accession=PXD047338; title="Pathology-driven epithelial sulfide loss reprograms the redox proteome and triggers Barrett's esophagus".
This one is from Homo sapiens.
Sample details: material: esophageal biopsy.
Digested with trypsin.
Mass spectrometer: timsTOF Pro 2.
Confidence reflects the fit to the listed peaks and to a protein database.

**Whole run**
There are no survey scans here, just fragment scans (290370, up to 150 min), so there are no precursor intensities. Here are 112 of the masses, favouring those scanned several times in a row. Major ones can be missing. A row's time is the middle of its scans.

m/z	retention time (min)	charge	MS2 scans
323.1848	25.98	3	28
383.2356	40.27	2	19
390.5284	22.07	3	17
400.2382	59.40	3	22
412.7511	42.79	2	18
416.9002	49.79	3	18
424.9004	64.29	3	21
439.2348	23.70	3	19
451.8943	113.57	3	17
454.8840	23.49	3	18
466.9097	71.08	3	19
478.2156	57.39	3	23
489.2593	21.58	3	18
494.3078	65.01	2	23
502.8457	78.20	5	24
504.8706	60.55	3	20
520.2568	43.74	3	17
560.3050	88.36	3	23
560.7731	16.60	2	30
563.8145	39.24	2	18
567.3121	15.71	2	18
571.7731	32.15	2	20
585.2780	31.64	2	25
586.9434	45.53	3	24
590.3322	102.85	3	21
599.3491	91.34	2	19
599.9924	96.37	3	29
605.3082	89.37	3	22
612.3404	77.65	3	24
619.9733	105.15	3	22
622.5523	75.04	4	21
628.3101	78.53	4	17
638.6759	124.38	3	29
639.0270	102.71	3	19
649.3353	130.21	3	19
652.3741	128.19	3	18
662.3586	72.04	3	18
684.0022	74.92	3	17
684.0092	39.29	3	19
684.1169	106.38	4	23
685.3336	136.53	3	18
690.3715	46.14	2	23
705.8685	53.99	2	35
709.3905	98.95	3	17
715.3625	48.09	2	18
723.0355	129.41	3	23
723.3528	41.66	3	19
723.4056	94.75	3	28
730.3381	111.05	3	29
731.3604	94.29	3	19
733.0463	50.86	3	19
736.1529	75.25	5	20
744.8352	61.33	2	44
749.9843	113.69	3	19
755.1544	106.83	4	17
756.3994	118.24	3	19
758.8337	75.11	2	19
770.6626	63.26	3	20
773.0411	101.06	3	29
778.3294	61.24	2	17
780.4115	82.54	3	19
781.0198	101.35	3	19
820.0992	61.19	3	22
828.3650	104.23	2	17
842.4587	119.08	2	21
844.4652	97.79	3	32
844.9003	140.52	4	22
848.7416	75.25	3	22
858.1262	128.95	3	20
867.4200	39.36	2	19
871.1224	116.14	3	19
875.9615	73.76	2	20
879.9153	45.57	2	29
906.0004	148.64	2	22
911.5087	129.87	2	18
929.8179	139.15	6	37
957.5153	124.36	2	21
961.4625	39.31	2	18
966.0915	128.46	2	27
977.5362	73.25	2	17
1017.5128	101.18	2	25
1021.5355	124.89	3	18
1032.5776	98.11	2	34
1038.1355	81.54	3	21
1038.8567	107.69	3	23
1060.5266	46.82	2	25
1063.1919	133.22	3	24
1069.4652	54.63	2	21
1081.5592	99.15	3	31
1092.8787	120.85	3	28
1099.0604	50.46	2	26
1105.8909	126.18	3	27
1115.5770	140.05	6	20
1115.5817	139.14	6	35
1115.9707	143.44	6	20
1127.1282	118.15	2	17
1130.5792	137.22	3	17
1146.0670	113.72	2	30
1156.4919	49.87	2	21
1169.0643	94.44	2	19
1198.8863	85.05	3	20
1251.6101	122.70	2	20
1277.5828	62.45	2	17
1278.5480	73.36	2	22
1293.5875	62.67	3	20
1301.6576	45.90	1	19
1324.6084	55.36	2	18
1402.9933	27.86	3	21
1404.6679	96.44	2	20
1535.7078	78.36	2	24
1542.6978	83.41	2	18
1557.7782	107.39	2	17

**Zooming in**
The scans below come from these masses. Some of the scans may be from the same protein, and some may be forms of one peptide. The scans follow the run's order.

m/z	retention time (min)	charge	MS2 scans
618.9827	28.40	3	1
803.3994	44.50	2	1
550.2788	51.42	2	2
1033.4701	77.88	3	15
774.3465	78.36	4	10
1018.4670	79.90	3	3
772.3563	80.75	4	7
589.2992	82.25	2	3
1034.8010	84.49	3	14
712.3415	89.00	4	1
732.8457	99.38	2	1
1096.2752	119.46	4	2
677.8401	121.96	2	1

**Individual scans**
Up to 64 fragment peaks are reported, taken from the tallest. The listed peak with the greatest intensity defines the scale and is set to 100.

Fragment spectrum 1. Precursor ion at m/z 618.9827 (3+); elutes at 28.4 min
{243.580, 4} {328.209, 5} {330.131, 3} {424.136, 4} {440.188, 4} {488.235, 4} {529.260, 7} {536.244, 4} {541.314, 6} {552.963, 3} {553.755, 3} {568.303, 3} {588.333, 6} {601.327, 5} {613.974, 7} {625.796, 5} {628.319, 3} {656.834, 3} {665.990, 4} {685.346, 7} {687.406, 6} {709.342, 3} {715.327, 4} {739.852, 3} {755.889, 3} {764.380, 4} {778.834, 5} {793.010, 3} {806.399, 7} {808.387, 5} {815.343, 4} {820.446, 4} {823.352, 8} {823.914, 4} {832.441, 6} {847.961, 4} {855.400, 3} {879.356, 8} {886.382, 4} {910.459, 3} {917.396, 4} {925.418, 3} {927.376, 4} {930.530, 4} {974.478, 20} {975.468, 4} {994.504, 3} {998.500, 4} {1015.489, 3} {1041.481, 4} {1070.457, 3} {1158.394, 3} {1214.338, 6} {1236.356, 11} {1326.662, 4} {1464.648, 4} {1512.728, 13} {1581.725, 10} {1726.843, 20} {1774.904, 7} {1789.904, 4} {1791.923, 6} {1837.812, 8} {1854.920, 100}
Ions assigned: [(1854.920, "p"), (1726.843, "y_15"), (1512.728, "y_13"), (806.399, "y_14^2+"), (588.333, "y_5"), (687.406, "y_6"), (625.796, "b_11-17^2+"), (855.400, "y_15-17^2+")]
Suggested sequence: KDVDSAYM[Oxidation]NKVELQAK
Assignment confidence: probable, 85%
Other possibilities: none close
From: Keratin, type II cytoskeletal 3 (KRT3, P12035) (or a close relative), a common contaminant

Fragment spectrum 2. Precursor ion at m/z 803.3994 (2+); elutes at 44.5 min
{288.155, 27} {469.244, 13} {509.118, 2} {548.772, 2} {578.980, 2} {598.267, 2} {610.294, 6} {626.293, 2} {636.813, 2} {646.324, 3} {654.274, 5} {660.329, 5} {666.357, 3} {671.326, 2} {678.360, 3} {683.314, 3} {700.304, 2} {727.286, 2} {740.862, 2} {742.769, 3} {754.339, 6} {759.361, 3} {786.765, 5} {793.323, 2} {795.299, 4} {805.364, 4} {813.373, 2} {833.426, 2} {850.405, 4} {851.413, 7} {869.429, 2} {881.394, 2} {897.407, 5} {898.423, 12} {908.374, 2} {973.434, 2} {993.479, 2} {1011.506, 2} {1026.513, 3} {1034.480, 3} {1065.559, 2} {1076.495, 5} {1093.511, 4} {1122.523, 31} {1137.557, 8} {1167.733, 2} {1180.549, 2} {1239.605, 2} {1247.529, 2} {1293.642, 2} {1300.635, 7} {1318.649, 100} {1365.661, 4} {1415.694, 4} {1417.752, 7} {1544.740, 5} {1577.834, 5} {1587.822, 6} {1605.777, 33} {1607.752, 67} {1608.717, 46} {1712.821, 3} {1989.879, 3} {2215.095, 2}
Ions assigned: [(1318.649, "b_13"), (1122.523, "b_11"), (288.155, "y_3"), (469.244, "b_5"), (1137.557, "y_11"), (1300.635, "b_13-18"), (610.294, "b_12^2+"), (897.407, "b_9"), (1415.694, "b_14")]
Suggested sequence: GGKPEP[Oxidation]PAM[Oxidation]PQPVPTA
Assignment confidence: outside chance, 20%
Other possibilities: GGKPEPP[Oxidation]AM[Oxidation]PQPVPTA (outside chance, 20%)
The peaks do not settle the modification site.
From: Small ribosomal subunit protein uS3 (RPS3, P23396), if the peptide is right

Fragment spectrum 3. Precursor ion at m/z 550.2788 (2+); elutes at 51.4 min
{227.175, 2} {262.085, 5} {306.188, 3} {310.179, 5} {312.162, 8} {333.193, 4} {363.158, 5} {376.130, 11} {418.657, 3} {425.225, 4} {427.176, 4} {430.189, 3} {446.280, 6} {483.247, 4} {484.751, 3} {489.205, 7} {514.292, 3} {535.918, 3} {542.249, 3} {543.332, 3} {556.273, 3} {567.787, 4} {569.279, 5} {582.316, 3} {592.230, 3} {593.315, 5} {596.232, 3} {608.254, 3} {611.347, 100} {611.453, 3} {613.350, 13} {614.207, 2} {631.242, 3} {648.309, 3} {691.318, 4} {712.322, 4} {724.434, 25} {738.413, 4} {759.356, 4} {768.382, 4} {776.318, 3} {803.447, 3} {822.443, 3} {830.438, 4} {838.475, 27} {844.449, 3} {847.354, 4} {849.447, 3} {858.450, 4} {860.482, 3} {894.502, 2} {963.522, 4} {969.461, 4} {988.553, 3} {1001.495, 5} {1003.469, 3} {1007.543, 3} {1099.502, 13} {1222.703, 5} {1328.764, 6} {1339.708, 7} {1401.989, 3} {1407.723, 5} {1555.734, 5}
Ions assigned: [(611.347, "y_5"), (838.475, "y_7"), (724.434, "y_6"), (376.130, "b_3"), (489.205, "b_4"), (262.085, "b_2"), (484.751, "y_8-17^2+"), (514.292, "y_4")]
Suggested sequence: NM[Oxidation]NLPEIPR
Assignment confidence: secure, 99%
Other possibilities: none close
From: AP-3 complex subunit sigma-1 (AP3S1, Q92572)

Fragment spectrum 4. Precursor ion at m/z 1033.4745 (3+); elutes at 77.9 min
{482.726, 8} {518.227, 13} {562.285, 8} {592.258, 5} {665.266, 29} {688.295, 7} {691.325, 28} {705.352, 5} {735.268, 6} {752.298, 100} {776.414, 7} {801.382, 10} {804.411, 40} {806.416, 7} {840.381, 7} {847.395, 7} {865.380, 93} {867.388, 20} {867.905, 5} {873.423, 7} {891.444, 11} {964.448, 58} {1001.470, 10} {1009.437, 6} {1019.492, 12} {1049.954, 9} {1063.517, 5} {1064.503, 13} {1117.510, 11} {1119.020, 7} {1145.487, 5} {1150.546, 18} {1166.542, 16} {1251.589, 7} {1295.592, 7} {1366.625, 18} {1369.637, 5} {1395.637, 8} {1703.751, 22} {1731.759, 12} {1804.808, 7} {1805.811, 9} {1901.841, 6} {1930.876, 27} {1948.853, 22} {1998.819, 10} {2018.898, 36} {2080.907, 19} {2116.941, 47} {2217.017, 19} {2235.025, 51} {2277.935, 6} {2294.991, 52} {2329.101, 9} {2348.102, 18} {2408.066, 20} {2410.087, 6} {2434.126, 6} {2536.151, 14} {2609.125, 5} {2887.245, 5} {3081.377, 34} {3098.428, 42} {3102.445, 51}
Ions assigned: [(752.298, "y_6"), (865.380, "y_7"), (964.448, "y_8"), (2116.941, "b_19-18"), (665.266, "y_5"), (1948.853, "b_17"), (2217.017, "b_20-17"), (1366.625, "y_12"), (1150.546, "y_10"), (518.227, "y_4"), (1117.510, "b_20^2+"), (801.382, "y_7-64"), (2329.101, "b_21-18"), (482.726, "y_8^2+"), (688.295, "y_6-64"), (1251.589, "y_11"), (2434.126, "b_22"), (1901.841, "y_17-17"), (735.268, "y_6-17"), (1009.437, "b_18-18^2+"), (592.258, "b_5"), (1063.517, "y_9")]
Suggested sequence: T[Formyl]LYDAELSQMQSHISDTSVVLSM[Oxidation]DNNR
Assignment confidence: outside chance, 25%
Other possibilities: [Formyl]-TLYDAELSQMQSHISDTSVVLSM[Oxidation]DNNR (outside chance, 10%)
The peaks do not settle the modification site.
From: Keratin, type II cytoskeletal 3 (KRT3, P12035) (or a close relative), a common contaminant, if the peptide is right

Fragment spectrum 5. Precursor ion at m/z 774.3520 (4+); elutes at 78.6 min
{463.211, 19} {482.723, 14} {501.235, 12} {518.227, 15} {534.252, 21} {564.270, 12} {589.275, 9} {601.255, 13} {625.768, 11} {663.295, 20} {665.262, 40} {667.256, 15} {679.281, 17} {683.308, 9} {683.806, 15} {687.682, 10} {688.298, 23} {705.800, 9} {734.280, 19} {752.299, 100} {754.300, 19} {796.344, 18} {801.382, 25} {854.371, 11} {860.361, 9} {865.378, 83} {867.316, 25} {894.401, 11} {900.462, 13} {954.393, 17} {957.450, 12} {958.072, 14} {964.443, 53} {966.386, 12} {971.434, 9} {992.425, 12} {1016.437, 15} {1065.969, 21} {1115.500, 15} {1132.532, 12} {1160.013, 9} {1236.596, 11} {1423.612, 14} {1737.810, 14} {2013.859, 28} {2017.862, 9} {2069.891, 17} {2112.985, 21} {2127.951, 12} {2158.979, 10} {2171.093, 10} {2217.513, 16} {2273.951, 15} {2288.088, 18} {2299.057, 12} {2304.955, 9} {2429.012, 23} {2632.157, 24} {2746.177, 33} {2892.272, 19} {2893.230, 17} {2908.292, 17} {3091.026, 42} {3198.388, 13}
Ions assigned: [(752.299, "y_6"), (865.378, "y_7"), (964.443, "y_8"), (665.262, "y_5"), (2013.859, "b_18-18"), (801.382, "y_7-64"), (688.298, "y_6-64"), (1065.969, "b_19^2+"), (734.280, "y_6-18"), (1016.437, "b_18^2+"), (518.227, "y_4"), (1115.500, "b_20^2+"), (683.806, "y_12^2+"), (482.723, "y_8^2+"), (564.270, "b_5"), (1132.532, "y_10-18")]
Suggested sequence: TLYDAELSQMQSHISDTSVVLSM[Oxidation]DNNR + an aluminium ion in place of three protons (+23.958 Da) (site open)
Assignment confidence: uncertain, 40%
Other possibilities: none close
From: Keratin, type II cytoskeletal 3 (KRT3, P12035) (or a close relative), a common contaminant, if the peptide is right

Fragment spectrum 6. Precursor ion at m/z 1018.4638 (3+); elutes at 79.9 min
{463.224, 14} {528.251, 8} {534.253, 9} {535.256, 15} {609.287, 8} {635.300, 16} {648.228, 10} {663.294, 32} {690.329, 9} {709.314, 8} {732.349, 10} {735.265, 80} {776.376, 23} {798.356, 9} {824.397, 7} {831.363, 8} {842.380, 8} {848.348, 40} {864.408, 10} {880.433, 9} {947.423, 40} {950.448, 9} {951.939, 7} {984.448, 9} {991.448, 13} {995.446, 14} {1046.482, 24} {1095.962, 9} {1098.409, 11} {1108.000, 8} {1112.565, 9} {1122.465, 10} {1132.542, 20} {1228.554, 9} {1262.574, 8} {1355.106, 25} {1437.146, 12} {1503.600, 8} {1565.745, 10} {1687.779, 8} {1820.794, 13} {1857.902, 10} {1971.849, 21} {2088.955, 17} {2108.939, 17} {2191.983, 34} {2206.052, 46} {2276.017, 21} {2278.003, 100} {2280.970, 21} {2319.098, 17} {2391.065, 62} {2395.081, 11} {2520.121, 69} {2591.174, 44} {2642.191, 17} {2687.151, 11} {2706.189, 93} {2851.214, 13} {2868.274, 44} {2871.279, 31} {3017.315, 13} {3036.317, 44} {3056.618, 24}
Ions assigned: [(735.265, "y_6"), (848.348, "y_7"), (947.423, "y_8"), (1046.482, "y_9"), (2319.098, "b_21"), (2088.955, "b_19-18"), (995.446, "b_18-18^2+"), (648.228, "y_5"), (1262.574, "b_11-18")]
Suggested sequence: TLYDAELSQMQSHISDTSVVLSM[Oxidation]DN[Ammonia-loss]NR
Assignment confidence: outside chance, 20%
Other possibilities: TLYDAELSQMQSHISDTSVVLSM[Oxidation]DNN[Ammonia-loss]R (outside chance, 20%)
The peaks do not settle the modification site.
From: Keratin, type II cytoskeletal 3 (KRT3, P12035) (or a close relative), a common contaminant, if the peptide is right

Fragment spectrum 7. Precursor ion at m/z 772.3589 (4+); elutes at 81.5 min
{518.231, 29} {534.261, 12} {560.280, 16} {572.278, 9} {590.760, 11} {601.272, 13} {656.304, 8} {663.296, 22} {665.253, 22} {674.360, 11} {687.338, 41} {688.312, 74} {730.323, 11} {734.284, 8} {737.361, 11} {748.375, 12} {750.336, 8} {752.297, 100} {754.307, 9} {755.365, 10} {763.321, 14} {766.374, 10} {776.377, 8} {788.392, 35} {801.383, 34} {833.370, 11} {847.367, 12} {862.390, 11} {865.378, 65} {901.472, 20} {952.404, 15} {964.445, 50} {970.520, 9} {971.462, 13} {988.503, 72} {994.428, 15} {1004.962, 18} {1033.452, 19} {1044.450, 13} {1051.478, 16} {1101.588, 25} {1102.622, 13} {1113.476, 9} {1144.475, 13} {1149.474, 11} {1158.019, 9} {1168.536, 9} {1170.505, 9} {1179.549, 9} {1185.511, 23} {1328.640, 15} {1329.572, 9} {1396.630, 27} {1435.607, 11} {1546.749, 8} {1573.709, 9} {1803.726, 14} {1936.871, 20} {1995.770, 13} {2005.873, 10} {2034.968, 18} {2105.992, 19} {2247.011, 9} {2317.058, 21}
Ions assigned: [(752.297, "y_6"), (865.378, "y_7"), (964.445, "y_8"), (788.392, "b_7-18"), (801.383, "y_7-64"), (518.231, "y_4"), (2317.058, "b_21-18"), (1936.871, "b_17"), (1033.452, "y_18^2+"), (847.367, "y_7-18"), (2005.873, "b_18-18"), (1168.536, "b_10"), (734.284, "y_6-18")]
Suggested sequence: TLYDAELSQM[Oxidation]QSHISDTSVVLSM[Oxidation]DNNR
Assignment confidence: probable, 90%
Other possibilities: none close
From: Keratin, type II cytoskeletal 3 (KRT3, P12035) (or a close relative), a common contaminant
Looks chimeric with: QSNNKYAASSYLSLTPEQWK, 3+, precursor 772.38. Ions: b_5 572.278, y_7 901.472, y_8 988.503, b_10 1051.478, y_9 1101.588

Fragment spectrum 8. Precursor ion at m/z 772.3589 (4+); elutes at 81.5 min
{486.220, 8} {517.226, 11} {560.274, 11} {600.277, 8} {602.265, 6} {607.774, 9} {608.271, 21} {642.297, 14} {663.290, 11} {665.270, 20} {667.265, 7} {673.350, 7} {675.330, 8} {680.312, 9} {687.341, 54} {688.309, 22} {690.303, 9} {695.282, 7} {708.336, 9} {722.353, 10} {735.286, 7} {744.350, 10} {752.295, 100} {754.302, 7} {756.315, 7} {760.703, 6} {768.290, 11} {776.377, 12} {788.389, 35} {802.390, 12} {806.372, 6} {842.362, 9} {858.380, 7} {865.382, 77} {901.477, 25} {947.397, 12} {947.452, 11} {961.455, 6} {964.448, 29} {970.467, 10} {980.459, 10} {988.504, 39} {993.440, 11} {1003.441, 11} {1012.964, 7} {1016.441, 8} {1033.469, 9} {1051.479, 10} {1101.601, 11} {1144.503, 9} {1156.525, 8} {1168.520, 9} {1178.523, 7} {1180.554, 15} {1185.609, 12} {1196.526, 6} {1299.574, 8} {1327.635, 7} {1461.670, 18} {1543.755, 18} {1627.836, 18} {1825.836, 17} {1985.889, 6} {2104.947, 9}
Same precursor as scan 7 and at about the same time. Shared peaks include that scan's b_10, y_6, y_7, y_8 and y_18^2+.
Ions assigned: [(752.295, "y_6"), (865.382, "y_7"), (788.389, "b_7-18"), (964.448, "y_8"), (665.270, "y_5"), (1003.441, "b_18-18^2+"), (1168.520, "b_10"), (1033.469, "y_18^2+"), (2104.947, "b_19-18")]
Suggested sequence: TLYDAELSQM[Oxidation]QSHISDTSVVLSM[Oxidation]DNNR
Assignment confidence: uncertain, 60%
Other possibilities: none close
From: Keratin, type II cytoskeletal 3 (KRT3, P12035) (or a close relative), a common contaminant, if the peptide is right
Looks chimeric with: QSNNKYAASSYLSLTPEQWK, 3+, precursor 772.38. Ions: y_5 687.341, y_7 901.477, y_8 988.504, b_10 1051.479, y_9 1101.601, b_12 1327.635

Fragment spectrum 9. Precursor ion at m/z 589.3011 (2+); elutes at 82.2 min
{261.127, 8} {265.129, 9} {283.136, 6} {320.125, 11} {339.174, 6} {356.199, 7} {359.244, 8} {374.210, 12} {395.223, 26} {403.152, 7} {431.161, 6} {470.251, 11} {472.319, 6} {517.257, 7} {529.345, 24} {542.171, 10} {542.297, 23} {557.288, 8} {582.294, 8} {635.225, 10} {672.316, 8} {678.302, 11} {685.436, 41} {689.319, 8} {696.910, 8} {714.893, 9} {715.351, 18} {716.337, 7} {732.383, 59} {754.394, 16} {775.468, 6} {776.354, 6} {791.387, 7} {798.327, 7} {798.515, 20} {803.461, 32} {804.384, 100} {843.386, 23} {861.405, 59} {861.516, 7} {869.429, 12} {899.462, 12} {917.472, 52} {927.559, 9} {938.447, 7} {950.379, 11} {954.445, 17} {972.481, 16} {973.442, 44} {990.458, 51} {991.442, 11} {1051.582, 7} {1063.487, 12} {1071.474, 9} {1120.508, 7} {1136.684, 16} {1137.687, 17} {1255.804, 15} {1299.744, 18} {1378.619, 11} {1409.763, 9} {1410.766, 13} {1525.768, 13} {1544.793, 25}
Ions assigned: [(804.384, "y_7"), (917.472, "y_8"), (899.462, "y_8-18"), (374.210, "b_3"), (261.127, "b_2"), (689.319, "y_6-18"), (517.257, "y_5"), (356.199, "b_3-18"), (776.354, "b_6")]
Suggested sequence: IM[Oxidation]LPW[Trp->Kynurenin]DPTGK
Assignment confidence: uncertain, 40%
Other possibilities: none close
From: Small ribosomal subunit protein uS3 (RPS3, P23396), if the peptide is right

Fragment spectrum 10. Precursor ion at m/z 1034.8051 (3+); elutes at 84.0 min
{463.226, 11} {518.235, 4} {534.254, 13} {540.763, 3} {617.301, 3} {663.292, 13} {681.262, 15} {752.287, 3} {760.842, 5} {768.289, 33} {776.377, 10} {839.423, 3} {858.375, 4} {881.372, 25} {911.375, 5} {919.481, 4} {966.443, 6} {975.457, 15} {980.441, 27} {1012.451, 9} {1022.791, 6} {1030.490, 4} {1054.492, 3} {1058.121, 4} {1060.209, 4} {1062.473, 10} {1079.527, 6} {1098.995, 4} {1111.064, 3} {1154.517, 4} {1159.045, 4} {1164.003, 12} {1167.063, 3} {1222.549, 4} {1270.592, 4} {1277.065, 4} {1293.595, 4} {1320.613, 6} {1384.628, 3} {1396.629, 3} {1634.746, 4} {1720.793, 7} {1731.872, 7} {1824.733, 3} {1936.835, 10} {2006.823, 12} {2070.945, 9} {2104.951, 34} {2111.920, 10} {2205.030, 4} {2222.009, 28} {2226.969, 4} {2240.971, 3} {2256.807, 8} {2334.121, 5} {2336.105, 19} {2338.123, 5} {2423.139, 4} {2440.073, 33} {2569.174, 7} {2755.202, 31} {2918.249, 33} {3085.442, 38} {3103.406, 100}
Ions assigned: [(2104.951, "b_19-18"), (768.289, "y_6"), (2222.009, "b_20"), (980.441, "y_8"), (881.372, "y_7"), (681.262, "y_5"), (1936.835, "b_17"), (1062.473, "y_9-17"), (1012.451, "b_18^2+"), (1720.793, "b_15"), (1079.527, "y_9"), (760.842, "b_13^2+"), (2205.030, "b_20-17"), (1159.045, "b_21-18^2+"), (518.235, "y_4")]
Suggested sequence: TLYDAELSQM[Oxidation]QSHISDTSVVLSM[Dioxidation]DNNR
Assignment confidence: outside chance, 35%
Other possibilities: none close
From: Keratin, type II cytoskeletal 3 (KRT3, P12035) (or a close relative), a common contaminant, if the peptide is right

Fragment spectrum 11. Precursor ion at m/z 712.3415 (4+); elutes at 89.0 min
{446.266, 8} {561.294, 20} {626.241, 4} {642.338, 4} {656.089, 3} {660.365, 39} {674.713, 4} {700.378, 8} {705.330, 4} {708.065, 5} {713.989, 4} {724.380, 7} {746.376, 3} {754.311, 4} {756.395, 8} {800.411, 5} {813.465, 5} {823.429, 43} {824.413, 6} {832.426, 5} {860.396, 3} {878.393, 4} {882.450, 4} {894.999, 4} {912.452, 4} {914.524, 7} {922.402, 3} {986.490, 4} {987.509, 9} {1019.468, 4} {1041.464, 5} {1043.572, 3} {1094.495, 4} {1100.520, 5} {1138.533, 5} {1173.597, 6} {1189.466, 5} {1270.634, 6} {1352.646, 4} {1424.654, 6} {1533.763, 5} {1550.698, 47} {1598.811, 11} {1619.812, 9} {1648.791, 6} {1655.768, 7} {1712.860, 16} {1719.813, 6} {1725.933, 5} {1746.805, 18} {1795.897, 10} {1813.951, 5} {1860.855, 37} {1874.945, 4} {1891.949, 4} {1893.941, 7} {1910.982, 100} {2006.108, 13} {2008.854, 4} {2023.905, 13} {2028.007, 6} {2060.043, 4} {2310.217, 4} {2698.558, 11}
Ions assigned: [(1550.698, "b_14"), (823.429, "y_7"), (660.365, "y_6"), (1860.855, "b_17"), (561.294, "y_5"), (1746.805, "b_16"), (2023.905, "b_18"), (446.266, "y_4"), (1100.520, "y_9"), (1041.464, "b_9"), (986.490, "y_8"), (922.402, "b_17-17^2+")]
Suggested sequence: SM[Oxidation]KFVDGLM[Oxidation]IHSGDPVNYYVDTAVR
Assignment confidence: probable, 90%
Other possibilities: none close
From: Small ribosomal subunit protein uS3 (RPS3, P23396)

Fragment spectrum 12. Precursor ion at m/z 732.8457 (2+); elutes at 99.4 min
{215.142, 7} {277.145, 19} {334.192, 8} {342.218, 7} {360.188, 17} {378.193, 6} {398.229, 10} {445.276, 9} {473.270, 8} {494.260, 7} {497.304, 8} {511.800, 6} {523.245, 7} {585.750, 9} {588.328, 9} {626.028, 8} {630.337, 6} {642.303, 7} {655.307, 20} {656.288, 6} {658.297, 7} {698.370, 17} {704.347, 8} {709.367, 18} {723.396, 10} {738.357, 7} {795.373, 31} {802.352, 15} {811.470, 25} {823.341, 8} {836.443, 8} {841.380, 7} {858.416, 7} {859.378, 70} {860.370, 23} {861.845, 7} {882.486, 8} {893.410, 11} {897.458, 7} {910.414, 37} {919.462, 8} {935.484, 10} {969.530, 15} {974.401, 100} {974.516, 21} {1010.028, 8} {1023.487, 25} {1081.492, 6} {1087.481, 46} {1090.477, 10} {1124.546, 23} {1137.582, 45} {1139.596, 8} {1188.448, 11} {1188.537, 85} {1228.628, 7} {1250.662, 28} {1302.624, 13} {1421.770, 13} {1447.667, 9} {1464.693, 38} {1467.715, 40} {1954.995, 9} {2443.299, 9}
Ions assigned: [(974.401, "y_8"), (1188.537, "y_10"), (859.378, "y_7"), (1087.481, "y_9"), (795.373, "y_7-64"), (1023.487, "y_9-64"), (360.188, "b_3-18"), (802.352, "y_6"), (473.270, "b_4-18"), (738.357, "y_6-64"), (642.303, "y_11-18^2+"), (841.380, "y_7-18")]
Suggested sequence: YLTLDGFDAM[Oxidation]FR
Assignment confidence: probable, 90%
Other possibilities: none close
From: Cytoplasmic FMR1-interacting protein 1 (CYFIP1, Q7L576)
Looks chimeric with: TLIYYLDEIPPK, 2+, precursor 732.90. Ions: y_6 698.370, y_8 974.516, y_9 1137.582, y_10 1250.662

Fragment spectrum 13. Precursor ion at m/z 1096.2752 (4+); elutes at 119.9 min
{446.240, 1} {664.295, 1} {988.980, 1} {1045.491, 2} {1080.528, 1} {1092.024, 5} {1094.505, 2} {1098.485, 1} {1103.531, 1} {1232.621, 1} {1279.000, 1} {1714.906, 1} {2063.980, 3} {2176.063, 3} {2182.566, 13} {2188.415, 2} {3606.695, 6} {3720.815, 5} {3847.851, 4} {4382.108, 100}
Ions assigned: [(4382.108, "p"), (1092.024, "p-17^4+"), (2063.980, "y_18"), (1094.505, "b_20-18^2+"), (1045.491, "b_19-17^2+"), (988.980, "y_17^2+"), (1080.528, "y_19-17^2+"), (1103.531, "b_20^2+"), (1714.906, "y_15")]
Suggested sequence: TLYDAELSQMQSHISDTSVVLSM[Oxidation]DNNRSLDLDSIIAEVR
Assignment confidence: uncertain, 55%
Other possibilities: none close
From: Keratin, type II cytoskeletal 3 (KRT3, P12035) (or a close relative), a common contaminant, if the peptide is right

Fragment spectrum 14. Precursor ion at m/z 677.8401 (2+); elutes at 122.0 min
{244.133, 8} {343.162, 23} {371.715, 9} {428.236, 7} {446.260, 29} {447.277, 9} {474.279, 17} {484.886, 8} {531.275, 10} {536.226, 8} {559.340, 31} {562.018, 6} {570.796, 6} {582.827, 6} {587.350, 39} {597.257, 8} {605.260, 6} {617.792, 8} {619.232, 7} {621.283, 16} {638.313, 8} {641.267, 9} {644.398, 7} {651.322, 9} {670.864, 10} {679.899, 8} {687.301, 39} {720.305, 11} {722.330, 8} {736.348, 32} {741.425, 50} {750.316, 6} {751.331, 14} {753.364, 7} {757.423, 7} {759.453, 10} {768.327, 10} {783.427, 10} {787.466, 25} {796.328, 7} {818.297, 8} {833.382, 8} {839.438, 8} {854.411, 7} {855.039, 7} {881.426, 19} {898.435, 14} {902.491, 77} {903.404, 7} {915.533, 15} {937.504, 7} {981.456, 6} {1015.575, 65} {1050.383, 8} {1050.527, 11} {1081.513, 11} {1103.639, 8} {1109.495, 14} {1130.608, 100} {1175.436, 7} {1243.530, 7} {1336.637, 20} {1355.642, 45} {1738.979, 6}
Ions assigned: [(902.491, "y_8"), (1015.575, "y_9"), (587.350, "y_5"), (787.466, "y_7"), (881.426, "b_8"), (768.327, "b_7"), (750.316, "b_7-18")]
Suggested sequence: SLDLDSIIAEVR with an aluminium ion in place of three protons (+23.958 Da); the site is not settled
Assignment confidence: probable, 90%
Other possibilities: none close
From: Keratin, type II cytoskeletal 3 (KRT3, P12035) (or a close relative), a common contaminant

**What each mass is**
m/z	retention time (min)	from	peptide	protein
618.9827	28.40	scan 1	KDVDSAYM[Oxidation]NKVELQAK	KRT3 (or a close relative), a contaminant
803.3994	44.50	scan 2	GGKPEP[Oxidation]PAM[Oxidation]PQPVPTA (only a guess)	RPS3, if the peptide is right
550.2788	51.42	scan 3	NM[Oxidation]NLPEIPR	AP3S1
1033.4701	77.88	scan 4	T[Formyl]LYDAELSQMQSHISDTSVVLSM[Oxidation]DNNR (only a guess)	KRT3 (or a close relative), a contaminant, if the peptide is right
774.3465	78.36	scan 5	TLYDAELSQMQSHISDTSVVLSM[Oxidation]DNNR with an aluminium ion in place of three protons (+23.958 Da) (unlocalised) (only a guess)	KRT3 (or a close relative), a contaminant, if the peptide is right
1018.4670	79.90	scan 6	TLYDAELSQMQSHISDTSVVLSM[Oxidation]DN[Ammonia-loss]NR (only a guess)	KRT3 (or a close relative), a contaminant, if the peptide is right
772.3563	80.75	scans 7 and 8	TLYDAELSQM[Oxidation]QSHISDTSVVLSM[Oxidation]DNNR	KRT3 (or a close relative), a contaminant
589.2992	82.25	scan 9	IM[Oxidation]LPW[Trp->Kynurenin]DPTGK (only a guess)	RPS3, if the peptide is right
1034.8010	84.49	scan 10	TLYDAELSQM[Oxidation]QSHISDTSVVLSM[Dioxidation]DNNR (only a guess)	KRT3 (or a close relative), a contaminant, if the peptide is right
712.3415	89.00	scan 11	SM[Oxidation]KFVDGLM[Oxidation]IHSGDPVNYYVDTAVR	RPS3
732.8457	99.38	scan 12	YLTLDGFDAM[Oxidation]FR	CYFIP1
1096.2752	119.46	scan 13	TLYDAELSQMQSHISDTSVVLSM[Oxidation]DNNRSLDLDSIIAEVR (uncertain)	KRT3 (or a close relative), a contaminant, if the peptide is right
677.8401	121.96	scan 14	SLDLDSIIAEVR + an aluminium ion in place of three protons (+23.958 Da) (site open)	KRT3 (or a close relative), a contaminant

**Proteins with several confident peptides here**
- Scans 1, 7 and 14: 3 peptides of Keratin, type II cytoskeletal 3 (KRT3, P12035), a common contaminant. These scans cover residues 309-324 and 337-375 of its 628 residues. Scans 4, 5, 6, 8, 10 and 13 may belong here too.